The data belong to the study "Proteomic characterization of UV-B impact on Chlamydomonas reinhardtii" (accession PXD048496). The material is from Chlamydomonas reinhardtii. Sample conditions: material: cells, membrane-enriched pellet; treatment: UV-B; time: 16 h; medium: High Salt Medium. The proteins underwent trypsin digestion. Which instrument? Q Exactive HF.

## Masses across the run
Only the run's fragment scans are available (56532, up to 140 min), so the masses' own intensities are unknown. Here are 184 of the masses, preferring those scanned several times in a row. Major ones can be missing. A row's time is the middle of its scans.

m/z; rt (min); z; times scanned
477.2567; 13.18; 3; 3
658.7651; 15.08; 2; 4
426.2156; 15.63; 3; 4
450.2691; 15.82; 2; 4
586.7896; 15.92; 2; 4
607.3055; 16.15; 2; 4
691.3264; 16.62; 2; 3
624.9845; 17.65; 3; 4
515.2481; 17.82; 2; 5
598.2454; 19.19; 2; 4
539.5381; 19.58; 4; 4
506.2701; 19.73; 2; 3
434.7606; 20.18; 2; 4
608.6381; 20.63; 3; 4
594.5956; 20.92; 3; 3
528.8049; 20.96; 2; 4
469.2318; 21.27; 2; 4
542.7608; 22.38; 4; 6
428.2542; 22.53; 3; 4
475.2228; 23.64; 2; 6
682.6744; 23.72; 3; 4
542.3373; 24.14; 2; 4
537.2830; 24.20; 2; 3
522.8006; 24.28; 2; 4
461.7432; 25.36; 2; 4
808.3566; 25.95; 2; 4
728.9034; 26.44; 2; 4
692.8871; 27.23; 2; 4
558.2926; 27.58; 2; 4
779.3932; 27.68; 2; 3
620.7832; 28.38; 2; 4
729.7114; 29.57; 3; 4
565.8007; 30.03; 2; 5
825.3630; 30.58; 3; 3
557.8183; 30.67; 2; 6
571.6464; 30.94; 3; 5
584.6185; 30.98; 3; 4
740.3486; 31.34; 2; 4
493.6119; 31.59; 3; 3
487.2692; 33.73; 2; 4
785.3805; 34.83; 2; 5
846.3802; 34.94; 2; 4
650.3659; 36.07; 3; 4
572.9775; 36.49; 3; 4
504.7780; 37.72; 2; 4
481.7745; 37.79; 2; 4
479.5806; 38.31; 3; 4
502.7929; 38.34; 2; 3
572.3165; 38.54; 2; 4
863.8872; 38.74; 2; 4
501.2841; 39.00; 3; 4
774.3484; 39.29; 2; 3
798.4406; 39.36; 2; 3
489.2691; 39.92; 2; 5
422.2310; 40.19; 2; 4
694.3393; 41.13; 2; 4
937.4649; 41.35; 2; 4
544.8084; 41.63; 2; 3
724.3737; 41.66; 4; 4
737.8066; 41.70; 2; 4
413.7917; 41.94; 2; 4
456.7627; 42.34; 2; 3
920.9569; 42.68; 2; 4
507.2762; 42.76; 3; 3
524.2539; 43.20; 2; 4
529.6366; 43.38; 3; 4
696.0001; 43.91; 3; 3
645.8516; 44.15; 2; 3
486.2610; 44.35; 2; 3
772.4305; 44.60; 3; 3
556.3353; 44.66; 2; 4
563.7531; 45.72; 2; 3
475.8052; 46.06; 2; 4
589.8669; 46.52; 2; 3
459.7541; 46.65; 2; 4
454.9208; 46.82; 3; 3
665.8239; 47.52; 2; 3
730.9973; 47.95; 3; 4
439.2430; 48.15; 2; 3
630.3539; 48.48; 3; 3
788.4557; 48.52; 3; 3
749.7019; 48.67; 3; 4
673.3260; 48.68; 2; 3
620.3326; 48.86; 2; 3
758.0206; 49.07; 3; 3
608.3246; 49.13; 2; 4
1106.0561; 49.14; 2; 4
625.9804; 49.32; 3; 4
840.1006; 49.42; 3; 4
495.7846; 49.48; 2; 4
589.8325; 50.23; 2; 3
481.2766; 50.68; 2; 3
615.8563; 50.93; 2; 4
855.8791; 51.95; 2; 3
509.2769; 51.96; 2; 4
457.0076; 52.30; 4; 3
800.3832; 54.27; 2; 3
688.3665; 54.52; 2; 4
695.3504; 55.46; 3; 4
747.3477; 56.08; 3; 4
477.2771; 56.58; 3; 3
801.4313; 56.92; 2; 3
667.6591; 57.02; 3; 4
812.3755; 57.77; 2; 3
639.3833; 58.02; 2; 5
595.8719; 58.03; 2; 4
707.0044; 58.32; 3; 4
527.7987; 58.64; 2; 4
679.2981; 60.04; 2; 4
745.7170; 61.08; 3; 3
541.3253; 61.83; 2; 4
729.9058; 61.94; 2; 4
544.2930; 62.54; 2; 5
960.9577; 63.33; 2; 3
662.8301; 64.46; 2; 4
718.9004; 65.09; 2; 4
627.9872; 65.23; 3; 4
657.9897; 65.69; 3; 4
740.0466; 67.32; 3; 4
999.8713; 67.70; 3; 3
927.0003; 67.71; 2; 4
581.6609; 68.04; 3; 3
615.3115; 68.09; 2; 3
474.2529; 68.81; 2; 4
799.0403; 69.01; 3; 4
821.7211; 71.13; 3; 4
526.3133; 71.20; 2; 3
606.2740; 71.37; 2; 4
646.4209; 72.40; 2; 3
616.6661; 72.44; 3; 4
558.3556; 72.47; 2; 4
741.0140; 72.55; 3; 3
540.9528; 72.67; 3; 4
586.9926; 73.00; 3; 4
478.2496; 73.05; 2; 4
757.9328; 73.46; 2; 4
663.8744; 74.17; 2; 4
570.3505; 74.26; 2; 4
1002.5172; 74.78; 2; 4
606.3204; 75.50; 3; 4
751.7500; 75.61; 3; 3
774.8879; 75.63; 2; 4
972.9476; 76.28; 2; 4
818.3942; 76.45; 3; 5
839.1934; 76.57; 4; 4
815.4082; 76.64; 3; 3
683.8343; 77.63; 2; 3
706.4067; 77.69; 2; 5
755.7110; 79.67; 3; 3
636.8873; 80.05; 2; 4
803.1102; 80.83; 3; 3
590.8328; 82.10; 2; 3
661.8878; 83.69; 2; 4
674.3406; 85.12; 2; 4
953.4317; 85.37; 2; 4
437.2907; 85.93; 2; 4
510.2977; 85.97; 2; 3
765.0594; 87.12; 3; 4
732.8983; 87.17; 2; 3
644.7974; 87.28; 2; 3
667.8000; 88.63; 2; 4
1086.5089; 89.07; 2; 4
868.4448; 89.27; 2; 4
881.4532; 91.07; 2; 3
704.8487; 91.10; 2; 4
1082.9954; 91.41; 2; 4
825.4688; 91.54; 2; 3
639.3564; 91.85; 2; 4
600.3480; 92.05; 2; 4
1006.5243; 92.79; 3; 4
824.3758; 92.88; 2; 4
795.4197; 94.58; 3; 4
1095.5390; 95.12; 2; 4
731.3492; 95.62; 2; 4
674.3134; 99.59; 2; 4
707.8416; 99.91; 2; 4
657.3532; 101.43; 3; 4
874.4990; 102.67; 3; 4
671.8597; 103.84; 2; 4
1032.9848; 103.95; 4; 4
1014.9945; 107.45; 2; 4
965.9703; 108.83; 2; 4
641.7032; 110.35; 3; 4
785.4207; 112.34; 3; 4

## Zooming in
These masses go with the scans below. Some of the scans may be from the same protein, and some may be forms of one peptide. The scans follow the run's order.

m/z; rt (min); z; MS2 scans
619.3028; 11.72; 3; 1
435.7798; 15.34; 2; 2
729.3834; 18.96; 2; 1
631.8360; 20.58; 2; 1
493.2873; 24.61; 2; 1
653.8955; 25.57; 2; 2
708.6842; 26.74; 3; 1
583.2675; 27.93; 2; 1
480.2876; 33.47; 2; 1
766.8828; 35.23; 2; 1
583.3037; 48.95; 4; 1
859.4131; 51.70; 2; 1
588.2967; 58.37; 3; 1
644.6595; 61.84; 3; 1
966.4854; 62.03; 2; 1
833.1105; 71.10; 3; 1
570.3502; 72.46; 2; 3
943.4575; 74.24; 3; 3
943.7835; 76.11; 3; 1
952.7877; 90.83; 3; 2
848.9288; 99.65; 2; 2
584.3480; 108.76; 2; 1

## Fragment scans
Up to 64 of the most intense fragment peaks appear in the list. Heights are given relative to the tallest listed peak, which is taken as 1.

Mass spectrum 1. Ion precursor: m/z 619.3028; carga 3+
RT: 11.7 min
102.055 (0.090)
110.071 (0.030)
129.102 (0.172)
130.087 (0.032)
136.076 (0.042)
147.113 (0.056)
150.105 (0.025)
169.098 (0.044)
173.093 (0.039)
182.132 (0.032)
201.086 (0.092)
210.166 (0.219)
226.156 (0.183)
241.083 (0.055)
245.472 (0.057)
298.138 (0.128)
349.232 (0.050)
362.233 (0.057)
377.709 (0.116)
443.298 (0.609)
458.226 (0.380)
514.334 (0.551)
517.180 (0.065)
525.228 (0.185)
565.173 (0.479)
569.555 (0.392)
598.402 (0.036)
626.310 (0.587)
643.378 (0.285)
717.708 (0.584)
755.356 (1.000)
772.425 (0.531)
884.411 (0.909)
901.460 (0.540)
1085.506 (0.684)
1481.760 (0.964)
Candidate sequences:
1. KAEEPAEEAEEEAPKAK - 99%
From: Nop domain-containing protein (CHLRE_10g441400v5, A0A2K3DAI9)
Assignments:
102.055 (0.090) imm E
110.071 (0.030) unknown
129.102 (0.172) y1-H2O
130.087 (0.032) y1-NH3
136.076 (0.042) unknown
147.113 (0.056) y1
150.105 (0.025) unknown
169.098 (0.044) internal-PA
173.093 (0.039) internal-AE-CO
182.132 (0.032) b2-H2O
201.086 (0.092) internal-AE
210.166 (0.219) unknown
226.156 (0.183) internal-PK
241.083 (0.055) unknown
245.472 (0.057) unknown
298.138 (0.128) internal-EPA
349.232 (0.050) unknown
362.233 (0.057) unknown
377.709 (0.116) y7-H2O++
443.298 (0.609) y4
458.226 (0.380) b4
514.334 (0.551) y5
517.180 (0.065) unknown
525.228 (0.185) unknown
565.173 (0.479) unknown
569.555 (0.392) unknown
598.402 (0.036) unknown
626.310 (0.587) b6
643.378 (0.285) y6
717.708 (0.584) unknown
755.356 (1.000) b7
772.425 (0.531) y7
884.411 (0.909) b8
901.460 (0.540) y8
1085.506 (0.684) unknown
1481.760 (0.964) unknown

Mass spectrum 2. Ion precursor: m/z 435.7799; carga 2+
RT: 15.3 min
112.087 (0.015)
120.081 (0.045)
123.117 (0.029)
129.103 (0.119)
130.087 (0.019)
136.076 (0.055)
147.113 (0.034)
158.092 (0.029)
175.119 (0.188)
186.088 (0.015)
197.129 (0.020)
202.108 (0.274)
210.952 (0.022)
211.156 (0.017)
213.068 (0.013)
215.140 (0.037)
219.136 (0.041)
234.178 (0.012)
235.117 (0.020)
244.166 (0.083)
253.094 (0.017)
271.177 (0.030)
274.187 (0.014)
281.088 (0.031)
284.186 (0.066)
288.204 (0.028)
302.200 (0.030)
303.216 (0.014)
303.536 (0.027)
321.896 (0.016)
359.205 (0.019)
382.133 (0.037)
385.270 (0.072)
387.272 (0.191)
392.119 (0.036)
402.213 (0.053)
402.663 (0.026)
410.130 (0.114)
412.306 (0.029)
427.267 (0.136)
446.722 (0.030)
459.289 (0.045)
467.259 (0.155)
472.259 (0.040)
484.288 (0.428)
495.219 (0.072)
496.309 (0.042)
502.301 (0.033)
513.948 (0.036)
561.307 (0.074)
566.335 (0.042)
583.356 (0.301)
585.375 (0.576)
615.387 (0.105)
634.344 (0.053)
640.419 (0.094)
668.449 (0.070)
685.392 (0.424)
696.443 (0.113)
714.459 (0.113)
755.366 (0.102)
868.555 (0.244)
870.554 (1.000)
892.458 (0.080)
Candidate sequences:
1. RVLDVIR - 99%
From: Large ribosomal subunit protein uL22c (ERY2, Q84U21)
Assignments:
112.087 (0.015) imm R-NH3
120.081 (0.045) unknown
123.117 (0.029) unknown
129.103 (0.119) unknown
130.087 (0.019) unknown
136.076 (0.055) unknown
147.113 (0.034) unknown
158.092 (0.029) y1-NH3
175.119 (0.188) y1
186.088 (0.015) unknown
197.129 (0.020) unknown
202.108 (0.274) unknown
210.952 (0.022) unknown
211.156 (0.017) unknown
213.068 (0.013) unknown
215.140 (0.037) unknown
219.136 (0.041) unknown
234.178 (0.012) unknown
235.117 (0.020) unknown
244.166 (0.083) unknown
253.094 (0.017) unknown
271.177 (0.030) y2-NH3
274.187 (0.014) unknown
281.088 (0.031) unknown
284.186 (0.066) unknown
288.204 (0.028) y2
302.200 (0.030) unknown
303.216 (0.014) unknown
303.536 (0.027) unknown
321.896 (0.016) unknown
359.205 (0.019) unknown
382.133 (0.037) unknown
385.270 (0.072) unknown
387.272 (0.191) y3
392.119 (0.036) unknown
402.213 (0.053) unknown
402.663 (0.026) unknown
410.130 (0.114) unknown
412.306 (0.029) unknown
427.267 (0.136) prec-NH3++
446.722 (0.030) unknown
459.289 (0.045) unknown
467.259 (0.155) b4-NH3
472.259 (0.040) unknown
484.288 (0.428) b4
495.219 (0.072) unknown
496.309 (0.042) unknown
502.301 (0.033) y4
513.948 (0.036) unknown
561.307 (0.074) unknown
566.335 (0.042) b5-NH3
583.356 (0.301) b5
585.375 (0.576) unknown
615.387 (0.105) y5
634.344 (0.053) unknown
640.419 (0.094) unknown
668.449 (0.070) a6
685.392 (0.424) unknown
696.443 (0.113) b6
714.459 (0.113) y6
755.366 (0.102) unknown
868.555 (0.244) unknown
870.554 (1.000) prec
892.458 (0.080) unknown

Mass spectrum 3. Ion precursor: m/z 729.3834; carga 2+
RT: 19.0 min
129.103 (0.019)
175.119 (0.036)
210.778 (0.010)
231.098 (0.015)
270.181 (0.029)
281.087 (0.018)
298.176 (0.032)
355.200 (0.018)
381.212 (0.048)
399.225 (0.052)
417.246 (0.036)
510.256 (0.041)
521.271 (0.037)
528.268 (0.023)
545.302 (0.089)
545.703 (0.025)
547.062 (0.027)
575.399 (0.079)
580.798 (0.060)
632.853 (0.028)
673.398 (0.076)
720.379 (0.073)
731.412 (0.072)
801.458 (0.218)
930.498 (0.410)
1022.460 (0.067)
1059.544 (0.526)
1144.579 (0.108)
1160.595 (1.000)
Candidate sequences:
1. [Formyl]-VGLTEEQKQEIR - 85%
From: Caltractin (P05434)
Assignments:
129.103 (0.019) unknown
175.119 (0.036) y1
210.778 (0.010) unknown
231.098 (0.015) internal-TE
270.181 (0.029) a3
281.087 (0.018) unknown
298.176 (0.032) b3
355.200 (0.018) unknown
381.212 (0.048) b4-H2O
399.225 (0.052) b4
417.246 (0.036) y3
510.256 (0.041) b5-H2O
521.271 (0.037) b9++
528.268 (0.023) b5
545.302 (0.089) y4
545.703 (0.025) unknown
547.062 (0.027) unknown
575.399 (0.079) unknown
580.798 (0.060) y9++
632.853 (0.028) unknown
673.398 (0.076) y5
720.379 (0.073) prec-H2O++
731.412 (0.072) unknown
801.458 (0.218) y6
930.498 (0.410) y7
1022.460 (0.067) unknown
1059.544 (0.526) y8
1144.579 (0.108) unknown
1160.595 (1.000) y9

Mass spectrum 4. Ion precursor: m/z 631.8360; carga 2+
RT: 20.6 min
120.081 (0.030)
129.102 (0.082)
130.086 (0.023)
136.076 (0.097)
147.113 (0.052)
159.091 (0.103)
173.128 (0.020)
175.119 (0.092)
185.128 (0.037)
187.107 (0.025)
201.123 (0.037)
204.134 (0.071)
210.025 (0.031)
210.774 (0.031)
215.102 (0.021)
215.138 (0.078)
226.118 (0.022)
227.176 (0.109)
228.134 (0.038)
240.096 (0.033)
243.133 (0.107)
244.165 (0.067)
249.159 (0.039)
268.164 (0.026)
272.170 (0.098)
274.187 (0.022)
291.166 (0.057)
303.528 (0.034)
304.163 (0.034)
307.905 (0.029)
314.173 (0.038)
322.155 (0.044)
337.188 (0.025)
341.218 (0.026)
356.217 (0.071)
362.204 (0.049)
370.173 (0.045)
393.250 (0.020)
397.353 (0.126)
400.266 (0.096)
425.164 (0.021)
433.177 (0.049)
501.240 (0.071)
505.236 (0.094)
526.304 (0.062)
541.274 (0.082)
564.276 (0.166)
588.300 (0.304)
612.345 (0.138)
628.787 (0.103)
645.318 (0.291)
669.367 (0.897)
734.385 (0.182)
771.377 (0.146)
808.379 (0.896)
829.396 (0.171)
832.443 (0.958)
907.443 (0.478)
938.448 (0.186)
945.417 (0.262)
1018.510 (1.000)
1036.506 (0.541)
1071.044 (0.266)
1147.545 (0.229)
Candidate sequences:
1. IIEVYGPEASGK - 99%
From: Uncharacterized protein (CHLRE_07g314650v5, A8I670)
Assignments:
120.081 (0.030) unknown
129.102 (0.082) y1-H2O
130.086 (0.023) y1-NH3
136.076 (0.097) imm Y
147.113 (0.052) y1
159.091 (0.103) unknown
173.128 (0.020) unknown
175.119 (0.092) unknown
185.128 (0.037) unknown
187.107 (0.025) y2-NH3
201.123 (0.037) unknown
204.134 (0.071) y2
210.025 (0.031) unknown
210.774 (0.031) unknown
215.102 (0.021) unknown
215.138 (0.078) unknown
226.118 (0.022) unknown
227.176 (0.109) b2
228.134 (0.038) unknown
240.096 (0.033) unknown
243.133 (0.107) unknown
244.165 (0.067) unknown
249.159 (0.039) unknown
268.164 (0.026) unknown
272.170 (0.098) unknown
274.187 (0.022) unknown
291.166 (0.057) y3
303.528 (0.034) unknown
304.163 (0.034) unknown
307.905 (0.029) unknown
314.173 (0.038) unknown
322.155 (0.044) unknown
337.188 (0.025) unknown
341.218 (0.026) unknown
356.217 (0.071) b3
362.204 (0.049) y4
370.173 (0.045) unknown
393.250 (0.020) unknown
397.353 (0.126) unknown
400.266 (0.096) unknown
425.164 (0.021) unknown
433.177 (0.049) unknown
501.240 (0.071) unknown
505.236 (0.094) unknown
526.304 (0.062) unknown
541.274 (0.082) unknown
564.276 (0.166) unknown
588.300 (0.304) y6
612.345 (0.138) unknown
628.787 (0.103) unknown
645.318 (0.291) y7
669.367 (0.897) unknown
734.385 (0.182) unknown
771.377 (0.146) unknown
808.379 (0.896) y8
829.396 (0.171) unknown
832.443 (0.958) unknown
907.443 (0.478) y9
938.448 (0.186) unknown
945.417 (0.262) unknown
1018.510 (1.000) unknown
1036.506 (0.541) y10
1071.044 (0.266) unknown
1147.545 (0.229) unknown

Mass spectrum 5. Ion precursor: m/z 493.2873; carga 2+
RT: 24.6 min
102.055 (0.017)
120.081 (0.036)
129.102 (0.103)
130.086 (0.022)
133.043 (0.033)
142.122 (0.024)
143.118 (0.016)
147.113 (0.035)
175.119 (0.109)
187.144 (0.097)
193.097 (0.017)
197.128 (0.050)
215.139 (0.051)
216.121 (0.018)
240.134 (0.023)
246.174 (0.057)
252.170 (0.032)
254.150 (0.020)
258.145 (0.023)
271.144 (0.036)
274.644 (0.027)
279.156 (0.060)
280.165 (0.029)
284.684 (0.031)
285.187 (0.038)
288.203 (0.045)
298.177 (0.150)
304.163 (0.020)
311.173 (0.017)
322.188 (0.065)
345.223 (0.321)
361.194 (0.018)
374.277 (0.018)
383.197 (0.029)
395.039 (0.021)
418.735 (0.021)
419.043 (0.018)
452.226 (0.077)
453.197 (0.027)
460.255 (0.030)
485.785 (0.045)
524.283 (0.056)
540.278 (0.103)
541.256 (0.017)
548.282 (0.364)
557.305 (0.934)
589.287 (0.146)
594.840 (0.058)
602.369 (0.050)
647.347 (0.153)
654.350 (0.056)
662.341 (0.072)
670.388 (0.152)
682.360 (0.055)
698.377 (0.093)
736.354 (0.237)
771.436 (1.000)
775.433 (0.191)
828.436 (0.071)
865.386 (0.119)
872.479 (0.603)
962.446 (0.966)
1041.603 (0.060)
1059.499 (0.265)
Candidate sequences: unidentified
Several fragments fit a peptide of similar m/z: SGLC[Carbamidomethyl]PPEFHYNR, 3+, precursor 492.89. Ions: y1 175.119, b3 258.145, y3 452.226, y4 589.287, y5 736.354, y7 962.446, y8 1059.499

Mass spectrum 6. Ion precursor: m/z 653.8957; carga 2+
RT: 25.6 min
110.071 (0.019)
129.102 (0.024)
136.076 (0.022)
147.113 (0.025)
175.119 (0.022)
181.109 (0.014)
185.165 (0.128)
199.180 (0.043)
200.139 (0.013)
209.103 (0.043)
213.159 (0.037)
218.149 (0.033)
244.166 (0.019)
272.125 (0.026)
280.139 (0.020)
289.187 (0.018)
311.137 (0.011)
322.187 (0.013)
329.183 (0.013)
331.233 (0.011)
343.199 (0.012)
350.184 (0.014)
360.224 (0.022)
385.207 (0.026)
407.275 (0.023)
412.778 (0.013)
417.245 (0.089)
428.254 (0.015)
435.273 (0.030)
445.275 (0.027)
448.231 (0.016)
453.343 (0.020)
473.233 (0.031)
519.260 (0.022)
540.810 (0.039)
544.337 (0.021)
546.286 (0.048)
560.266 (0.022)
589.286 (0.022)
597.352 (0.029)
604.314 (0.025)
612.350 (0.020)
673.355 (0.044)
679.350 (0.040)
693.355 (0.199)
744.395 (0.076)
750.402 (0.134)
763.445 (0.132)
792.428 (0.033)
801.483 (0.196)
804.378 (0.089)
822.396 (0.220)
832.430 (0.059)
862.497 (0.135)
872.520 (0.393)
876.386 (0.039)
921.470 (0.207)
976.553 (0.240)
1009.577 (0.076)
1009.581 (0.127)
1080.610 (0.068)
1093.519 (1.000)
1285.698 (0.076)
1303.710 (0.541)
Candidate sequences:
1. LIAHAGSLVNLAK - 99%
From: Nop domain-containing protein (CHLRE_10g441400v5, A0A2K3DAI9)
Assignments:
110.071 (0.019) imm H
129.102 (0.024) y1-H2O
136.076 (0.022) unknown
147.113 (0.025) y1
175.119 (0.022) unknown
181.109 (0.014) unknown
185.165 (0.128) unknown
199.180 (0.043) a2
200.139 (0.013) y2-H2O
209.103 (0.043) unknown
213.159 (0.037) unknown
218.149 (0.033) y2
244.166 (0.019) unknown
272.125 (0.026) unknown
280.139 (0.020) internal-AHA
289.187 (0.018) unknown
311.137 (0.011) unknown
322.187 (0.013) internal-IAH
329.183 (0.013) internal-AGSL
331.233 (0.011) y3
343.199 (0.012) unknown
350.184 (0.014) unknown
360.224 (0.022) unknown
385.207 (0.026) unknown
407.275 (0.023) a4
412.778 (0.013) unknown
417.245 (0.089) unknown
428.254 (0.015) y4-NH3
435.273 (0.030) b4
445.275 (0.027) y4
448.231 (0.016) unknown
453.343 (0.020) unknown
473.233 (0.031) unknown
519.260 (0.022) unknown
540.810 (0.039) y11++
544.337 (0.021) y5
546.286 (0.048) unknown
560.266 (0.022) unknown
589.286 (0.022) unknown
597.352 (0.029) y12++
604.314 (0.025) unknown
612.350 (0.020) unknown
673.355 (0.044) unknown
679.350 (0.040) unknown
693.355 (0.199) unknown
744.395 (0.076) unknown
750.402 (0.134) unknown
763.445 (0.132) b8
792.428 (0.033) unknown
801.483 (0.196) y8
804.378 (0.089) unknown
822.396 (0.220) unknown
832.430 (0.059) unknown
862.497 (0.135) unknown
872.520 (0.393) y9
876.386 (0.039) unknown
921.470 (0.207) unknown
976.553 (0.240) b10
1009.577 (0.076) y10
1009.581 (0.127) unknown
1080.610 (0.068) y11
1093.519 (1.000) unknown
1285.698 (0.076) unknown
1303.710 (0.541) unknown

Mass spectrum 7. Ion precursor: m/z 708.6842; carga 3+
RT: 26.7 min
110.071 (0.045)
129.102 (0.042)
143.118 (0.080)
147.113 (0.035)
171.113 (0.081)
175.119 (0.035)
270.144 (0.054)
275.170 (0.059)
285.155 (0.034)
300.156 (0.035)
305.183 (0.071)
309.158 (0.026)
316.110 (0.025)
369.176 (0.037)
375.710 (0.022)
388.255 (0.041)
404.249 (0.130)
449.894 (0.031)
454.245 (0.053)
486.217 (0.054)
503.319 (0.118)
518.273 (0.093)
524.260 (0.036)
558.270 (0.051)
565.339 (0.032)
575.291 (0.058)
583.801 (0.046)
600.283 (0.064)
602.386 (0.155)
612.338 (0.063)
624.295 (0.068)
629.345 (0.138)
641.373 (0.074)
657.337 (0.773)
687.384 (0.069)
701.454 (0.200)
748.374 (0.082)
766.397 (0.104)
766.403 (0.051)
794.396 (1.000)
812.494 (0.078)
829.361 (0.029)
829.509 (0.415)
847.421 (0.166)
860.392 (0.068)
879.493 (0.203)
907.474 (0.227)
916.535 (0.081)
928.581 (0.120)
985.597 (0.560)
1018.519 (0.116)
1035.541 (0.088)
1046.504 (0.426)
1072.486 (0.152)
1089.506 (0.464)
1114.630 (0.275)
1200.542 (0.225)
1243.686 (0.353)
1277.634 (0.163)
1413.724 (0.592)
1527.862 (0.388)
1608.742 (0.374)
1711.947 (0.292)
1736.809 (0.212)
Candidate sequences:
1. [Formyl]-MREIVHIQGGQC[Carbamidomethyl]GNQIGAK - 60%
From: Tubulin beta-1/beta-2 chain (TUBB1, P04690), if the peptide is right
Assignments:
110.071 (0.045) imm H
129.102 (0.042) y1-H2O
143.118 (0.080) internal-IG-CO
147.113 (0.035) y1
171.113 (0.081) internal-IG
175.119 (0.035) unknown
270.144 (0.054) unknown
275.170 (0.059) y3
285.155 (0.034) unknown
300.156 (0.035) unknown
305.183 (0.071) unknown
309.158 (0.026) unknown
316.110 (0.025) unknown
369.176 (0.037) unknown
375.710 (0.022) unknown
388.255 (0.041) y4
404.249 (0.130) unknown
449.894 (0.031) unknown
454.245 (0.053) b7++
486.217 (0.054) unknown
503.319 (0.118) unknown
518.273 (0.093) b8++
524.260 (0.036) unknown
558.270 (0.051) b4
565.339 (0.032) unknown
575.291 (0.058) b10++
583.801 (0.046) unknown
600.283 (0.064) unknown
602.386 (0.155) unknown
612.338 (0.063) unknown
624.295 (0.068) unknown
629.345 (0.138) a5
641.373 (0.074) unknown
657.337 (0.773) b5
687.384 (0.069) y7
701.454 (0.200) unknown
748.374 (0.082) unknown
766.397 (0.104) unknown
766.403 (0.051) a6
794.396 (1.000) b6
812.494 (0.078) unknown
829.361 (0.029) unknown
829.509 (0.415) unknown
847.421 (0.166) y8
860.392 (0.068) b15-NH3++
879.493 (0.203) unknown
907.474 (0.227) b7
916.535 (0.081) unknown
928.581 (0.120) unknown
985.597 (0.560) unknown
1018.519 (0.116) b8-NH3
1035.541 (0.088) b8
1046.504 (0.426) unknown
1072.486 (0.152) y11-NH3
1089.506 (0.464) y11
1114.630 (0.275) unknown
1200.542 (0.225) y12-NH3
1243.686 (0.353) unknown
1277.634 (0.163) b11
1413.724 (0.592) unknown
1527.862 (0.388) unknown
1608.742 (0.374) b14
1711.947 (0.292) unknown
1736.809 (0.212) b15

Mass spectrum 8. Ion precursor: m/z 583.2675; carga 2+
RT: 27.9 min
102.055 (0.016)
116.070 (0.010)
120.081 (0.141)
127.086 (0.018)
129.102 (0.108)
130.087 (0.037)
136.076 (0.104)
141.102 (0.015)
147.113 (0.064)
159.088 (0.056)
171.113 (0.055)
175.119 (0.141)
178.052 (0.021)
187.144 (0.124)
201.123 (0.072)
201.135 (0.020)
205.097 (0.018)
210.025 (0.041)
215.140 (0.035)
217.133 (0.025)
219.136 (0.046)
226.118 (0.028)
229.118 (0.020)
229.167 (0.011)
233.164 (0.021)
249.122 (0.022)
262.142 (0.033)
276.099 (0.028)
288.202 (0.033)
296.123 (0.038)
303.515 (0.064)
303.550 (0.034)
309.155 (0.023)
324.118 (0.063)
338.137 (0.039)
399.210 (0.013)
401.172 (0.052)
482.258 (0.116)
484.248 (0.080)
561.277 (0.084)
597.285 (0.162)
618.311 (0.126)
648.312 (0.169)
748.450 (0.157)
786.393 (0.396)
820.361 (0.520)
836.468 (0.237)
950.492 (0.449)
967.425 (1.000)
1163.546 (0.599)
Candidate sequences:
1. TPFGDSEAWR - 99%
From: Phospholipid/glycerol acyltransferase domain-containing protein (CHLRE_05g248150v5, A0A2K3DS05)
Assignments:
102.055 (0.016) imm E
116.070 (0.010) unknown
120.081 (0.141) imm F
127.086 (0.018) unknown
129.102 (0.108) unknown
130.087 (0.037) unknown
136.076 (0.104) unknown
141.102 (0.015) unknown
147.113 (0.064) unknown
159.088 (0.056) unknown
171.113 (0.055) a2
175.119 (0.141) y1
178.052 (0.021) unknown
187.144 (0.124) unknown
201.123 (0.072) unknown
201.135 (0.020) unknown
205.097 (0.018) unknown
210.025 (0.041) unknown
215.140 (0.035) unknown
217.133 (0.025) unknown
219.136 (0.046) unknown
226.118 (0.028) unknown
229.118 (0.020) unknown
229.167 (0.011) unknown
233.164 (0.021) unknown
249.122 (0.022) unknown
262.142 (0.033) unknown
276.099 (0.028) unknown
288.202 (0.033) unknown
296.123 (0.038) unknown
303.515 (0.064) unknown
303.550 (0.034) unknown
309.155 (0.023) unknown
324.118 (0.063) unknown
338.137 (0.039) unknown
399.210 (0.013) unknown
401.172 (0.052) unknown
482.258 (0.116) unknown
484.248 (0.080) unknown
561.277 (0.084) y4
597.285 (0.162) unknown
618.311 (0.126) unknown
648.312 (0.169) y5
748.450 (0.157) unknown
786.393 (0.396) unknown
820.361 (0.520) y7
836.468 (0.237) unknown
950.492 (0.449) unknown
967.425 (1.000) y8
1163.546 (0.599) unknown

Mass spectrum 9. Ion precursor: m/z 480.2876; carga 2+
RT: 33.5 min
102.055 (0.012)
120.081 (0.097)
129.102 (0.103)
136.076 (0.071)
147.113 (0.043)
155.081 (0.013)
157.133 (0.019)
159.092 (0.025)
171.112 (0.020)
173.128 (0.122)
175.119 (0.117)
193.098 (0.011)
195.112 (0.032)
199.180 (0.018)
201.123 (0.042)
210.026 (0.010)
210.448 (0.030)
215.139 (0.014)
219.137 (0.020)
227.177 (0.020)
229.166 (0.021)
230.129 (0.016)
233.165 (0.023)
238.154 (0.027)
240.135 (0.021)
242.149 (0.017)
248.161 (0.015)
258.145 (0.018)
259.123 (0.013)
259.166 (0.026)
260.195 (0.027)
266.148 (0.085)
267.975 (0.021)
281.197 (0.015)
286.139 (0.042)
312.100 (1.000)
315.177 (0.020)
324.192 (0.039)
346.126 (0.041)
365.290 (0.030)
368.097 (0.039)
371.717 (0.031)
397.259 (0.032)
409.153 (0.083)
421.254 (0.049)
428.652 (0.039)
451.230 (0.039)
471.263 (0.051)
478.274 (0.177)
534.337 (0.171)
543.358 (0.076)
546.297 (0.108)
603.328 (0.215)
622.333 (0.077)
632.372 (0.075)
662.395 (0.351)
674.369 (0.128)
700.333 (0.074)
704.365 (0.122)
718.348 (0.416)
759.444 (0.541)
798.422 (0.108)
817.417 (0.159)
Candidate sequences:
1. TVPQIFVR - 98%
From: Uncharacterized protein (CHLRE_06g278183v5, A8J916)
Assignments:
102.055 (0.012) unknown
120.081 (0.097) imm F
129.102 (0.103) unknown
136.076 (0.071) unknown
147.113 (0.043) unknown
155.081 (0.013) unknown
157.133 (0.019) unknown
159.092 (0.025) unknown
171.112 (0.020) unknown
173.128 (0.122) a2
175.119 (0.117) y1
193.098 (0.011) unknown
195.112 (0.032) unknown
199.180 (0.018) unknown
201.123 (0.042) b2
210.026 (0.010) unknown
210.448 (0.030) unknown
215.139 (0.014) unknown
219.137 (0.020) unknown
227.177 (0.020) unknown
229.166 (0.021) unknown
230.129 (0.016) unknown
233.165 (0.023) unknown
238.154 (0.027) unknown
240.135 (0.021) unknown
242.149 (0.017) unknown
248.161 (0.015) unknown
258.145 (0.018) unknown
259.123 (0.013) unknown
259.166 (0.026) unknown
260.195 (0.027) unknown
266.148 (0.085) unknown
267.975 (0.021) unknown
281.197 (0.015) unknown
286.139 (0.042) unknown
312.100 (1.000) unknown
315.177 (0.020) unknown
324.192 (0.039) unknown
346.126 (0.041) unknown
365.290 (0.030) unknown
368.097 (0.039) unknown
371.717 (0.031) y6-NH3++
397.259 (0.032) unknown
409.153 (0.083) unknown
421.254 (0.049) y3
428.652 (0.039) unknown
451.230 (0.039) unknown
471.263 (0.051) unknown
478.274 (0.177) unknown
534.337 (0.171) y4
543.358 (0.076) unknown
546.297 (0.108) unknown
603.328 (0.215) unknown
622.333 (0.077) unknown
632.372 (0.075) unknown
662.395 (0.351) y5
674.369 (0.128) unknown
700.333 (0.074) unknown
704.365 (0.122) unknown
718.348 (0.416) unknown
759.444 (0.541) y6
798.422 (0.108) unknown
817.417 (0.159) unknown

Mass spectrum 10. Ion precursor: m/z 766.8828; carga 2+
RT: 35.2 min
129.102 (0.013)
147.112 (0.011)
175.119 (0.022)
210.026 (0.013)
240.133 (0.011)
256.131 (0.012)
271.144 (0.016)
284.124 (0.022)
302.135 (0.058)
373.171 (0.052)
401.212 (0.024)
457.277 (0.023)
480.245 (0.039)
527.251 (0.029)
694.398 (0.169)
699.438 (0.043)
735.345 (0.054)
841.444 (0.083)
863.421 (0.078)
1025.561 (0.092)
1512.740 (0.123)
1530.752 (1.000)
Candidate sequences:
1. [Formyl]-TTAAATM[Oxidation]FPHLTAR - 40%
From: Uncharacterized protein (CHLRE_13g573900v5, A8HSY0), if the peptide is right
Assignments:
129.102 (0.013) unknown
147.112 (0.011) unknown
175.119 (0.022) y1
210.026 (0.013) unknown
240.133 (0.011) unknown
256.131 (0.012) unknown
271.144 (0.016) unknown
284.124 (0.022) b3-H2O
302.135 (0.058) b3
373.171 (0.052) b4
401.212 (0.024) unknown
457.277 (0.023) unknown
480.245 (0.039) unknown
527.251 (0.029) b6-H2O
694.398 (0.169) y6
699.438 (0.043) unknown
735.345 (0.054) unknown
841.444 (0.083) unknown
863.421 (0.078) unknown
1025.561 (0.092) unknown
1512.740 (0.123) unknown
1530.752 (1.000) unknown

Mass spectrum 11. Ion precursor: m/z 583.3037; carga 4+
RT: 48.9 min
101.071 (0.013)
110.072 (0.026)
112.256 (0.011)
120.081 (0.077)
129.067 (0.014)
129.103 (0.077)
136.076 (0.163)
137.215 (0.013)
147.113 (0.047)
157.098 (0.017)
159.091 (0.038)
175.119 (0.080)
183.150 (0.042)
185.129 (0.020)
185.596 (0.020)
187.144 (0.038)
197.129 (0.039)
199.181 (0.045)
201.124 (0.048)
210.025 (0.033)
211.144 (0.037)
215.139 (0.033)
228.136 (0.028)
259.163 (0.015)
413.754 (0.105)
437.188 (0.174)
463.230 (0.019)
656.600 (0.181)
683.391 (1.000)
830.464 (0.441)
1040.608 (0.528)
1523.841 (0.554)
Candidate sequences:
1. GVNKDVAYADQEPLFPWRPK - 90%
From: Uncharacterized protein (CHLRE_03g171100v5, A0A2K3DX26)
Assignments:
101.071 (0.013) imm Q
110.072 (0.026) unknown
112.256 (0.011) unknown
120.081 (0.077) imm F
129.067 (0.014) unknown
129.103 (0.077) a2
136.076 (0.163) imm Y
137.215 (0.013) unknown
147.113 (0.047) y1
157.098 (0.017) b2
159.091 (0.038) imm W
175.119 (0.080) unknown
183.150 (0.042) internal-PL-CO
185.129 (0.020) unknown
185.596 (0.020) unknown
187.144 (0.038) unknown
197.129 (0.039) unknown
199.181 (0.045) unknown
201.124 (0.048) unknown
210.025 (0.033) unknown
211.144 (0.037) internal-PL
215.139 (0.033) unknown
228.136 (0.028) unknown
259.163 (0.015) unknown
413.754 (0.105) unknown
437.188 (0.174) unknown
463.230 (0.019) unknown
656.600 (0.181) unknown
683.391 (1.000) y5
830.464 (0.441) y6
1040.608 (0.528) y8
1523.841 (0.554) unknown

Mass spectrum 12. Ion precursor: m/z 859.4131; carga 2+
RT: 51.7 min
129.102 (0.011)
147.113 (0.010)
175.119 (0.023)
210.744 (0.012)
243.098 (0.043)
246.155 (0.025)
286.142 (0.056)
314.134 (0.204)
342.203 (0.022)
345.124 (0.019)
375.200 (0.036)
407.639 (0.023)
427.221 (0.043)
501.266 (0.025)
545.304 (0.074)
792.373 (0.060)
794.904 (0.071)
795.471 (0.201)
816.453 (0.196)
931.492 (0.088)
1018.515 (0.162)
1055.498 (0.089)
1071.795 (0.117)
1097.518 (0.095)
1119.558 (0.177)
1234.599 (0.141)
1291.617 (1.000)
Candidate sequences:
1. [Formyl]-VDALGDTSDATVGIEAR - 80%
From: Nop domain-containing protein (CHLRE_10g441400v5, A0A2K3DAI9), if the peptide is right
Assignments:
129.102 (0.011) unknown
147.113 (0.010) unknown
175.119 (0.023) y1
210.744 (0.012) unknown
243.098 (0.043) b2
246.155 (0.025) y2
286.142 (0.056) a3
314.134 (0.204) b3
342.203 (0.022) unknown
345.124 (0.019) unknown
375.200 (0.036) y3
407.639 (0.023) unknown
427.221 (0.043) b4
501.266 (0.025) unknown
545.304 (0.074) y5
792.373 (0.060) unknown
794.904 (0.071) unknown
795.471 (0.201) unknown
816.453 (0.196) y8
931.492 (0.088) y9
1018.515 (0.162) y10
1055.498 (0.089) unknown
1071.795 (0.117) unknown
1097.518 (0.095) unknown
1119.558 (0.177) y11
1234.599 (0.141) y12
1291.617 (1.000) y13

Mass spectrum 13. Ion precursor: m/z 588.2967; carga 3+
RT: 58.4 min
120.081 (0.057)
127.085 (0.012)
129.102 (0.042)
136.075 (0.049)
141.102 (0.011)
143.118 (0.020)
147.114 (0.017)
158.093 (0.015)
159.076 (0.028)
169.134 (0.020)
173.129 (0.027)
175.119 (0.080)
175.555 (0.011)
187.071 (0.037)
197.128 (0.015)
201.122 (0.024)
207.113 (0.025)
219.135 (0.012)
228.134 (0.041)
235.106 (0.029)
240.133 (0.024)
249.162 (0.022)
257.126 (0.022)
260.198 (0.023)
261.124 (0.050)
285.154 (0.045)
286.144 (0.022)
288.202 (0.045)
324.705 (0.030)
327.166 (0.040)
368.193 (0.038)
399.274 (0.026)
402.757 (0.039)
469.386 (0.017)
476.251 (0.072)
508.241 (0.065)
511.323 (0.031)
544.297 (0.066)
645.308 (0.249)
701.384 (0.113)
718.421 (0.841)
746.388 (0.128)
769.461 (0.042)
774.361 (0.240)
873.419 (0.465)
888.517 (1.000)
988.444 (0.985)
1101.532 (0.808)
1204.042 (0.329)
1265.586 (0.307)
Candidate sequences:
1. LGGTVAYIDVEHAFDR - 90%
From: Uncharacterized protein (CHLRE_07g314650v5, A8I670)
Assignments:
120.081 (0.057) imm F
127.085 (0.012) unknown
129.102 (0.042) unknown
136.075 (0.049) imm Y
141.102 (0.011) unknown
143.118 (0.020) a2
147.114 (0.017) unknown
158.093 (0.015) y1-NH3
159.076 (0.028) internal-GT
169.134 (0.020) unknown
173.129 (0.027) internal-TV-CO
175.119 (0.080) y1
175.555 (0.011) unknown
187.071 (0.037) unknown
197.128 (0.015) unknown
201.122 (0.024) internal-TV
207.113 (0.025) internal-AY-CO
219.135 (0.012) unknown
228.134 (0.041) b3
235.106 (0.029) internal-AY
240.133 (0.024) unknown
249.162 (0.022) unknown
257.126 (0.022) unknown
260.198 (0.023) unknown
261.124 (0.050) unknown
285.154 (0.045) unknown
286.144 (0.022) unknown
288.202 (0.045) unknown
324.705 (0.030) unknown
327.166 (0.040) unknown
368.193 (0.038) unknown
399.274 (0.026) unknown
402.757 (0.039) unknown
469.386 (0.017) unknown
476.251 (0.072) unknown
508.241 (0.065) unknown
511.323 (0.031) unknown
544.297 (0.066) unknown
645.308 (0.249) y5
701.384 (0.113) unknown
718.421 (0.841) unknown
746.388 (0.128) unknown
769.461 (0.042) unknown
774.361 (0.240) unknown
873.419 (0.465) y7
888.517 (1.000) unknown
988.444 (0.985) y8
1101.532 (0.808) y9
1204.042 (0.329) unknown
1265.586 (0.307) unknown

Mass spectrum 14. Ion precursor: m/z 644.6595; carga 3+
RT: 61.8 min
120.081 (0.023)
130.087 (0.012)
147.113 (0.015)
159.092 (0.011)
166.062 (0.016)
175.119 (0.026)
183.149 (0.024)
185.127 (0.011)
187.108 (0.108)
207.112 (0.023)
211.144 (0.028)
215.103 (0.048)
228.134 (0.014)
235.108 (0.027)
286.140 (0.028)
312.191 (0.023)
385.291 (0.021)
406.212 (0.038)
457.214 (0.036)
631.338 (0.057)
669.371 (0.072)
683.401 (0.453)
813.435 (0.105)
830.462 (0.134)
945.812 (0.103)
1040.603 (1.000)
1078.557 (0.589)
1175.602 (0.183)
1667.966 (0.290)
Relative to scan 11, this peptide measures about 398.23 Da lighter. Shared peaks include scan 11's y1, y5, y6 and y8.
Candidate sequences:
1. DVAYADQEPLFPWRPK - 90%
From: Uncharacterized protein (CHLRE_03g171100v5, A0A2K3DX26)
Assignments:
120.081 (0.023) imm F
130.087 (0.012) y1-NH3
147.113 (0.015) y1
159.092 (0.011) imm W
166.062 (0.016) unknown
175.119 (0.026) unknown
183.149 (0.024) internal-PL-CO
185.127 (0.011) unknown
187.108 (0.108) a2
207.112 (0.023) internal-AY-CO
211.144 (0.028) internal-PL
215.103 (0.048) b2
228.134 (0.014) unknown
235.108 (0.027) internal-AY
286.140 (0.028) b3
312.191 (0.023) unknown
385.291 (0.021) unknown
406.212 (0.038) unknown
457.214 (0.036) unknown
631.338 (0.057) unknown
669.371 (0.072) unknown
683.401 (0.453) y5
813.435 (0.105) y6-NH3
830.462 (0.134) y6
945.812 (0.103) unknown
1040.603 (1.000) y8
1078.557 (0.589) unknown
1175.602 (0.183) unknown
1667.966 (0.290) unknown

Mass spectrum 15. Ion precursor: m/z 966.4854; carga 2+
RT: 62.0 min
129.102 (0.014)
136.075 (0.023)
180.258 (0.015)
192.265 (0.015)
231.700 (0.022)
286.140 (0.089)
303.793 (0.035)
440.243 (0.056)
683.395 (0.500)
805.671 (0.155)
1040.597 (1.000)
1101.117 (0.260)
The same neutral mass as scan 14, in a different charge state and at about the same time. Recurring here: that scan's b3, y5 and y8.
Candidate sequences:
1. DVAYADQEPLFPWRPK - 60%
From: Uncharacterized protein (CHLRE_03g171100v5, A0A2K3DX26), if the peptide is right
Assignments:
129.102 (0.014) y1-H2O
136.075 (0.023) imm Y
180.258 (0.015) unknown
192.265 (0.015) unknown
231.700 (0.022) unknown
286.140 (0.089) b3
303.793 (0.035) unknown
440.243 (0.056) internal-PWR
683.395 (0.500) y5
805.671 (0.155) unknown
1040.597 (1.000) y8
1101.117 (0.260) unknown

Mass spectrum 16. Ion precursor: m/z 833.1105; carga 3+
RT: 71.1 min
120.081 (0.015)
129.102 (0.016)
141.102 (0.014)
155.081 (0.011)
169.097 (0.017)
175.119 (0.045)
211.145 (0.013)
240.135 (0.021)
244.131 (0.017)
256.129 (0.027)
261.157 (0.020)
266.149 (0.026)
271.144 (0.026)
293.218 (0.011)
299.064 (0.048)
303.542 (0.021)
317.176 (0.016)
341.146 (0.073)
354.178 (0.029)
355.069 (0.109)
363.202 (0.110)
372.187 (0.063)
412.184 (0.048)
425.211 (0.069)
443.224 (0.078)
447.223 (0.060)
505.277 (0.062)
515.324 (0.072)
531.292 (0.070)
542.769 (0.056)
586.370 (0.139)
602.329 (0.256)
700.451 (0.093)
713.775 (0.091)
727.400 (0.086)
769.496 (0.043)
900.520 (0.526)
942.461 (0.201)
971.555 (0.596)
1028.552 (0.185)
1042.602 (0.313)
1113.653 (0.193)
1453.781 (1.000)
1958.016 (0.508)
Candidate sequences:
1. AAATGAPPPAPAAPAGDAAASNLANLLR - 90%
From: WH1 domain-containing protein (CHLRE_07g339250v5, A0A2K3DKF3)
Assignments:
120.081 (0.015) unknown
129.102 (0.016) unknown
141.102 (0.014) internal-AP-CO
155.081 (0.011) unknown
169.097 (0.017) internal-AP
175.119 (0.045) y1
211.145 (0.013) unknown
240.135 (0.021) internal-APA
244.131 (0.017) internal-AAT
256.129 (0.027) unknown
261.157 (0.020) unknown
266.149 (0.026) internal-APP
271.144 (0.026) unknown
293.218 (0.011) unknown
299.064 (0.048) unknown
303.542 (0.021) unknown
317.176 (0.016) unknown
341.146 (0.073) internal-PAGD
354.178 (0.029) b5-H2O
355.069 (0.109) unknown
363.202 (0.110) internal-APPP
372.187 (0.063) b5
412.184 (0.048) internal-PAGDA
425.211 (0.069) b6-H2O
443.224 (0.078) b6
447.223 (0.060) unknown
505.277 (0.062) internal-PPAPAA
515.324 (0.072) y4
531.292 (0.070) internal-PPPAPA
542.769 (0.056) unknown
586.370 (0.139) y5
602.329 (0.256) unknown
700.451 (0.093) unknown
713.775 (0.091) unknown
727.400 (0.086) y15++
769.496 (0.043) unknown
900.520 (0.526) y8
942.461 (0.201) unknown
971.555 (0.596) y9
1028.552 (0.185) unknown
1042.602 (0.313) y10
1113.653 (0.193) y11
1453.781 (1.000) y15
1958.016 (0.508) y21

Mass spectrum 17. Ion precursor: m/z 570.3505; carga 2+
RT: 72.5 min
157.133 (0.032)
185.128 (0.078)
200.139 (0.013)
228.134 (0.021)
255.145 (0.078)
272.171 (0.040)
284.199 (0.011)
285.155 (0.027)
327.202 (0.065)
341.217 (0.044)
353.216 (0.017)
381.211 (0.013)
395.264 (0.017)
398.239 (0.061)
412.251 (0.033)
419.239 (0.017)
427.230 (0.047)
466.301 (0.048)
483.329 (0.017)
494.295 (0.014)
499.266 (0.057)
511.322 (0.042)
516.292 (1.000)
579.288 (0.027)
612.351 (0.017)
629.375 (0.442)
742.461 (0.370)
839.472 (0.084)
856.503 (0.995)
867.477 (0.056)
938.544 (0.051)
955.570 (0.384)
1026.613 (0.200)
Candidate sequences:
1. LAVNLIPFPR - 99%
From: Tubulin beta-1/beta-2 chain (TUBB1, P04690)
Assignments:
157.133 (0.032) a2
185.128 (0.078) b2
200.139 (0.013) internal-NL-CO
228.134 (0.021) internal-NL
255.145 (0.078) y2-NH3
272.171 (0.040) y2
284.199 (0.011) b3
285.155 (0.027) internal-AVN
327.202 (0.065) internal-VNL
341.217 (0.044) internal-NLI
353.216 (0.017) unknown
381.211 (0.013) b4-NH3
395.264 (0.017) unknown
398.239 (0.061) b4
412.251 (0.033) unknown
419.239 (0.017) y3
427.230 (0.047) unknown
466.301 (0.048) unknown
483.329 (0.017) a5
494.295 (0.014) b5-NH3
499.266 (0.057) y4-NH3
511.322 (0.042) b5
516.292 (1.000) y4
579.288 (0.027) unknown
612.351 (0.017) y5-NH3
629.375 (0.442) y5
742.461 (0.370) y6
839.472 (0.084) y7-NH3
856.503 (0.995) y7
867.477 (0.056) unknown
938.544 (0.051) y8-NH3
955.570 (0.384) y8
1026.613 (0.200) y9

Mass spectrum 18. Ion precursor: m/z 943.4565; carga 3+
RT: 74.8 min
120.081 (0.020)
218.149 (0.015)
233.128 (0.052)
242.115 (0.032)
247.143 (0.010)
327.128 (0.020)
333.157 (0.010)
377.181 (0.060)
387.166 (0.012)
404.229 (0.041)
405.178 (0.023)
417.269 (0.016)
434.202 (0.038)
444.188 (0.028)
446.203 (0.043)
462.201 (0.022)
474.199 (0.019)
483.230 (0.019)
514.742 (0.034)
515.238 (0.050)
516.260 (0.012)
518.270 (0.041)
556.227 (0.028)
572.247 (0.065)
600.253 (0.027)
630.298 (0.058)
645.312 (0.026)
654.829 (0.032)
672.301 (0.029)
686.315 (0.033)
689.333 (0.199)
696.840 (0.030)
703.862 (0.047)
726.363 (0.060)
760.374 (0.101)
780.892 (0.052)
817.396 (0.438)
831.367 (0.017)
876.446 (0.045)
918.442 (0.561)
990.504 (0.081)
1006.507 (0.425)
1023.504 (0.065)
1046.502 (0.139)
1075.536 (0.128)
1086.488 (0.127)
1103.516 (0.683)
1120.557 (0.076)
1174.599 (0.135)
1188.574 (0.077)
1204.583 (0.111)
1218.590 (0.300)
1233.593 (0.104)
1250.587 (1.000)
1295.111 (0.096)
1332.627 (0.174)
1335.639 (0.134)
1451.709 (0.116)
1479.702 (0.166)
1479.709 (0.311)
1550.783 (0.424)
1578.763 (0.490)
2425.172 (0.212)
Candidate sequences:
1. SGPYGQIFRPDNFVFGQTGAGNNWAK - 99%
From: Tubulin beta-1/beta-2 chain (TUBB1, P04690)
Assignments:
120.081 (0.020) imm F
218.149 (0.015) y2
233.128 (0.052) unknown
242.115 (0.032) b3
247.143 (0.010) internal-FV
327.128 (0.020) internal-PDN
333.157 (0.010) internal-FGQ
377.181 (0.060) a4
387.166 (0.012) b4-H2O
404.229 (0.041) y3
405.178 (0.023) b4
417.269 (0.016) unknown
434.202 (0.038) a5
444.188 (0.028) b5-H2O
446.203 (0.043) internal-PYGQ
462.201 (0.022) b5
474.199 (0.019) internal-PDNF
483.230 (0.019) internal-RPDN
514.742 (0.034) y10-H2O++
515.238 (0.050) y10-NH3++
516.260 (0.012) unknown
518.270 (0.041) y4
556.227 (0.028) unknown
572.247 (0.065) b6-H2O
600.253 (0.027) unknown
630.298 (0.058) unknown
645.312 (0.026) unknown
654.829 (0.032) unknown
672.301 (0.029) y6-NH3
686.315 (0.033) b7-NH3
689.333 (0.199) y6
696.840 (0.030) unknown
703.862 (0.047) unknown
726.363 (0.060) unknown
760.374 (0.101) y7
780.892 (0.052) b14-H2O++
817.396 (0.438) y8
831.367 (0.017) unknown
876.446 (0.045) unknown
918.442 (0.561) y9
990.504 (0.081) unknown
1006.507 (0.425) b9
1023.504 (0.065) unknown
1046.502 (0.139) y10
1075.536 (0.128) unknown
1086.488 (0.127) y11-NH3
1103.516 (0.683) y11
1120.557 (0.076) unknown
1174.599 (0.135) unknown
1188.574 (0.077) unknown
1204.583 (0.111) unknown
1218.590 (0.300) b11
1233.593 (0.104) unknown
1250.587 (1.000) y12
1295.111 (0.096) unknown
1332.627 (0.174) b12
1335.639 (0.134) unknown
1451.709 (0.116) a13
1479.702 (0.166) b13
1479.709 (0.311) unknown
1550.783 (0.424) a14
1578.763 (0.490) b14
2425.172 (0.212) b23

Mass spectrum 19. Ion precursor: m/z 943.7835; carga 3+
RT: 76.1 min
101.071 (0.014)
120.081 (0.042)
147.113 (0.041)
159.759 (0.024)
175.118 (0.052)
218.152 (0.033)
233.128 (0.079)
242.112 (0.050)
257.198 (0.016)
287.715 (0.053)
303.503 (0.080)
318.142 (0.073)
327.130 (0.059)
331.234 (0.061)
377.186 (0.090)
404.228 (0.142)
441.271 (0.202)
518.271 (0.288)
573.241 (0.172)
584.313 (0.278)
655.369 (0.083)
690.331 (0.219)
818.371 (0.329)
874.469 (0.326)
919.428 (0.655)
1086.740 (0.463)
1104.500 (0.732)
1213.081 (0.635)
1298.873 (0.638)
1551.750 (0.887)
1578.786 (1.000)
Relative to scan 18, this peptide measures about 0.98 Da heavier. Shared peaks include that scan's b3, b14, y2, y3 and y4. Moved by the same mass: that scan's y8 to 818.371, y9 to 919.428, y11 to 1104.500.
Candidate sequences:
1. SGPYGQIFRPDNFVFGQTGAGN[Deamidated]NWAK - 80%
2. SGPYGQIFRPDNFVFGQTGAGNN[Deamidated]WAK - 5%
From: Tubulin beta-1/beta-2 chain (TUBB1, P04690)
Assignments for the leading candidate:
101.071 (0.014) imm Q
120.081 (0.042) imm F
147.113 (0.041) y1
159.759 (0.024) unknown
175.118 (0.052) unknown
218.152 (0.033) y2
233.128 (0.079) unknown
242.112 (0.050) b3
257.198 (0.016) unknown
287.715 (0.053) unknown
303.503 (0.080) unknown
318.142 (0.073) internal-GPY
327.130 (0.059) internal-PDN
331.234 (0.061) unknown
377.186 (0.090) unknown
404.228 (0.142) y3
441.271 (0.202) unknown
518.271 (0.288) y4
573.241 (0.172) b6-NH3
584.313 (0.278) unknown
655.369 (0.083) unknown
690.331 (0.219) y6
818.371 (0.329) y8
874.469 (0.326) unknown
919.428 (0.655) y9
1086.740 (0.463) unknown
1104.500 (0.732) y11
1213.081 (0.635) y22++
1298.873 (0.638) unknown
1551.750 (0.887) unknown
1578.786 (1.000) b14

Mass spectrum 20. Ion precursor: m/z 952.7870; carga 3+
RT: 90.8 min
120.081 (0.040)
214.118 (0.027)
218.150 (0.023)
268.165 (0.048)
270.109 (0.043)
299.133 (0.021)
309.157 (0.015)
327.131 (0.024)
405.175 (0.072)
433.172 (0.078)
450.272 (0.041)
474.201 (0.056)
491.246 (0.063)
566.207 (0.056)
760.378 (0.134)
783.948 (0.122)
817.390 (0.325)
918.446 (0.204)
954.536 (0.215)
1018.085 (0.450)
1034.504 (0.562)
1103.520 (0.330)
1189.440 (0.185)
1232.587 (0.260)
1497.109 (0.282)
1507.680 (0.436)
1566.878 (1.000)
Candidate sequences:
1. [Formyl]-SGPYGQIFRPDNFVFGQTGAGNNWAK - 40%
From: Tubulin beta-1/beta-2 chain (TUBB1, P04690), if the peptide is right
Assignments:
120.081 (0.040) imm F
214.118 (0.027) unknown
218.150 (0.023) y2
268.165 (0.048) unknown
270.109 (0.043) b3
299.133 (0.021) unknown
309.157 (0.015) unknown
327.131 (0.024) internal-PDN
405.175 (0.072) a4
433.172 (0.078) b4
450.272 (0.041) unknown
474.201 (0.056) internal-PDNF
491.246 (0.063) unknown
566.207 (0.056) unknown
760.378 (0.134) y7
783.948 (0.122) unknown
817.390 (0.325) y8
918.446 (0.204) y9
954.536 (0.215) unknown
1018.085 (0.450) unknown
1034.504 (0.562) b9
1103.520 (0.330) y11
1189.440 (0.185) unknown
1232.587 (0.260) y12-H2O
1497.109 (0.282) unknown
1507.680 (0.436) b13
1566.878 (1.000) unknown

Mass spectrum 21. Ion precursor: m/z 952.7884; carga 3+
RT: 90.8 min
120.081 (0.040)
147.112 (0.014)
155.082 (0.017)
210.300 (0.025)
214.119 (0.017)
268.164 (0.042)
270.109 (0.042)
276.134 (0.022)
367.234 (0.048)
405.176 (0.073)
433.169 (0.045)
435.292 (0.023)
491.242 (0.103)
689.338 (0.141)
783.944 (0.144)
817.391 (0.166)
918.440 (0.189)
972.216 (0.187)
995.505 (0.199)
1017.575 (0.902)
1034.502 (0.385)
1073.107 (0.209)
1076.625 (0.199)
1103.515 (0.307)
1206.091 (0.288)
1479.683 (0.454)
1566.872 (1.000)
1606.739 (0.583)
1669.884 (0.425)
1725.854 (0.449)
Candidate sequences:
1. [Formyl]-SGPYGQIFRPDNFVFGQTGAGNNWAK - 40%
From: Tubulin beta-1/beta-2 chain (TUBB1, P04690), if the peptide is right
Assignments:
120.081 (0.040) imm F
147.112 (0.014) y1
155.082 (0.017) unknown
210.300 (0.025) unknown
214.119 (0.017) unknown
268.164 (0.042) unknown
270.109 (0.042) b3
276.134 (0.022) unknown
367.234 (0.048) unknown
405.176 (0.073) a4
433.169 (0.045) b4
435.292 (0.023) unknown
491.242 (0.103) unknown
689.338 (0.141) y6
783.944 (0.144) unknown
817.391 (0.166) y8
918.440 (0.189) y9
972.216 (0.187) unknown
995.505 (0.199) unknown
1017.575 (0.902) unknown
1034.502 (0.385) b9
1073.107 (0.209) unknown
1076.625 (0.199) unknown
1103.515 (0.307) y11
1206.091 (0.288) unknown
1479.683 (0.454) y14-NH3
1566.872 (1.000) unknown
1606.739 (0.583) b14
1669.884 (0.425) unknown
1725.854 (0.449) unknown

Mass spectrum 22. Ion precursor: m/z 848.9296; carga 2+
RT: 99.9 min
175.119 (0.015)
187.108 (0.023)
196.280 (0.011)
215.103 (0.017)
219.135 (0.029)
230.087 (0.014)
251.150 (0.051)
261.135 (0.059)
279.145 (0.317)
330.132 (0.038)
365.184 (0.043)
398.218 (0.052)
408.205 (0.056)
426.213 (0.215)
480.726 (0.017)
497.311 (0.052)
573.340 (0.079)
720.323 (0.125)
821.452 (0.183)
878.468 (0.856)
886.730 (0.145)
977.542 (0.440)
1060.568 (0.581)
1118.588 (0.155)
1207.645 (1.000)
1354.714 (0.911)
Candidate sequences:
1. [Formyl]-LHFFM[Oxidation]VGFTPLTSR - 85%
From: Tubulin beta-1/beta-2 chain (TUBB1, P04690)
Assignments:
175.119 (0.015) y1
187.108 (0.023) unknown
196.280 (0.011) unknown
215.103 (0.017) unknown
219.135 (0.029) unknown
230.087 (0.014) unknown
251.150 (0.051) a2
261.135 (0.059) b2-H2O
279.145 (0.317) b2
330.132 (0.038) unknown
365.184 (0.043) unknown
398.218 (0.052) a3
408.205 (0.056) b3-H2O
426.213 (0.215) b3
480.726 (0.017) unknown
497.311 (0.052) unknown
573.340 (0.079) y5
720.323 (0.125) b5
821.452 (0.183) y7
878.468 (0.856) y8
886.730 (0.145) unknown
977.542 (0.440) y9
1060.568 (0.581) unknown
1118.588 (0.155) unknown
1207.645 (1.000) y11-CH4SO
1354.714 (0.911) y12-CH4SO

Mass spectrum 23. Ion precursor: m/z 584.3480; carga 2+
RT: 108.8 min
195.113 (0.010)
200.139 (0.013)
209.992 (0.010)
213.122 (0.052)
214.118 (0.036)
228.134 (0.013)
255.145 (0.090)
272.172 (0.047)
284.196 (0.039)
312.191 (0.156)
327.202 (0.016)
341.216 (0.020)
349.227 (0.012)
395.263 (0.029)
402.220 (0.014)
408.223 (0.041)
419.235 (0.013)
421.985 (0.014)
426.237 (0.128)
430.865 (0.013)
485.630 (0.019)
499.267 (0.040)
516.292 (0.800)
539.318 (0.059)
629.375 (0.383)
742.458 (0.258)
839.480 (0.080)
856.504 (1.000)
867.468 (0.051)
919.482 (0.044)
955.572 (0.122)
Against scan 17, this peptide measures about 27.99 Da heavier. Recurring here: that scan's y2, y3, y4, y5, y6, y7 and y8. Shifted by that mass: scan 17's b2 to 213.122, b3 to 312.191, b4 to 426.237, b5 to 539.318.
Candidate sequences:
1. [Formyl]-LAVNLIPFPR - 90%
From: Tubulin beta-1/beta-2 chain (TUBB1, P04690)
Assignments:
195.113 (0.010) b2-H2O
200.139 (0.013) internal-NL-CO
209.992 (0.010) unknown
213.122 (0.052) b2
214.118 (0.036) internal-VN
228.134 (0.013) internal-NL
255.145 (0.090) y2-NH3
272.172 (0.047) y2
284.196 (0.039) a3
312.191 (0.156) b3
327.202 (0.016) internal-VNL
341.216 (0.020) internal-NLI
349.227 (0.012) unknown
395.263 (0.029) unknown
402.220 (0.014) unknown
408.223 (0.041) b4-H2O
419.235 (0.013) y3
421.985 (0.014) unknown
426.237 (0.128) b4
430.865 (0.013) unknown
485.630 (0.019) unknown
499.267 (0.040) y4-NH3
516.292 (0.800) y4
539.318 (0.059) b5
629.375 (0.383) y5
742.458 (0.258) y6
839.480 (0.080) y7-NH3
856.504 (1.000) y7
867.468 (0.051) unknown
919.482 (0.044) unknown
955.572 (0.122) y8

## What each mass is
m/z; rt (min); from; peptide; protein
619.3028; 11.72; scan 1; KAEEPAEEAEEEAPKAK; Nop domain-containing protein (A0A2K3DAI9)
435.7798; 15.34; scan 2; RVLDVIR; ERY2
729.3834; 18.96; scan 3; [Formyl]-VGLTEEQKQEIR; Caltractin (P05434)
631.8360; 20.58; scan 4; IIEVYGPEASGK; Uncharacterized protein (A8I670)
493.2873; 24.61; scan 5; not assigned; -
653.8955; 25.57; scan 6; LIAHAGSLVNLAK; Nop domain-containing protein (A0A2K3DAI9)
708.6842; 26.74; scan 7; [Formyl]-MREIVHIQGGQC[Carbamidomethyl]GNQIGAK (uncertain); TUBB1, if the peptide is right
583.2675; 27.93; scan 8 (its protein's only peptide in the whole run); TPFGDSEAWR; Phospholipid/glycerol acyltransferase domain-containing protein (A0A2K3DS05) (rests on one peptide)
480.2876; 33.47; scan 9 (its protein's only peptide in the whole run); TVPQIFVR; Uncharacterized protein (A8J916) (rests on one peptide)
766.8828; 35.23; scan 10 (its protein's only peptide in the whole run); [Formyl]-TTAAATM[Oxidation]FPHLTAR (only a guess); Uncharacterized protein (A8HSY0), if the peptide is right (rests on one peptide)
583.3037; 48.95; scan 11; GVNKDVAYADQEPLFPWRPK; Uncharacterized protein (A0A2K3DX26)
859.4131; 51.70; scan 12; [Formyl]-VDALGDTSDATVGIEAR (uncertain); Nop domain-containing protein (A0A2K3DAI9), if the peptide is right
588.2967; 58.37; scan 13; LGGTVAYIDVEHAFDR; Uncharacterized protein (A8I670)
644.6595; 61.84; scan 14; DVAYADQEPLFPWRPK; Uncharacterized protein (A0A2K3DX26)
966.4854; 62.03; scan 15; DVAYADQEPLFPWRPK (uncertain); Uncharacterized protein (A0A2K3DX26), if the peptide is right
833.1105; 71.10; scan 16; AAATGAPPPAPAAPAGDAAASNLANLLR; WH1 domain-containing protein (A0A2K3DKF3)
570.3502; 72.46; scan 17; LAVNLIPFPR; TUBB1
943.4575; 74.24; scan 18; SGPYGQIFRPDNFVFGQTGAGNNWAK; TUBB1
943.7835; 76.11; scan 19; SGPYGQIFRPDNFVFGQTGAGN[Deamidated]NWAK (site uncertain); TUBB1
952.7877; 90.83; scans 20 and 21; [Formyl]-SGPYGQIFRPDNFVFGQTGAGNNWAK (only a guess); TUBB1, if the peptide is right
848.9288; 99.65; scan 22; [Formyl]-LHFFM[Oxidation]VGFTPLTSR; TUBB1
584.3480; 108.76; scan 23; [Formyl]-LAVNLIPFPR; TUBB1

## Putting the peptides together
- Scans 1 and 6: 2 peptides of Nop domain-containing protein (CHLRE_10g441400v5, A0A2K3DAI9). These scans cover residues 297-309 and 455-471 of its 508 residues. Scan 12 may belong here too.
- Scans 4 and 13: 2 peptides of Uncharacterized protein (CHLRE_07g314650v5, A8I670). These scans cover residues 116-127 and 141-156 of its 415 residues.
- Scans 11 and 14: 2 peptides of Uncharacterized protein (CHLRE_03g171100v5, A0A2K3DX26). These scans cover residues 103-122 of its 256 residues. Scan 15 may belong here too.
- Scans 17, 18, 19, 22 and 23: 3 peptides of Tubulin beta-1/beta-2 chain (TUBB1, P04690). These scans cover residues 78-103 and 253-276 of its 443 residues. Scans 7, 20 and 21 may belong here too.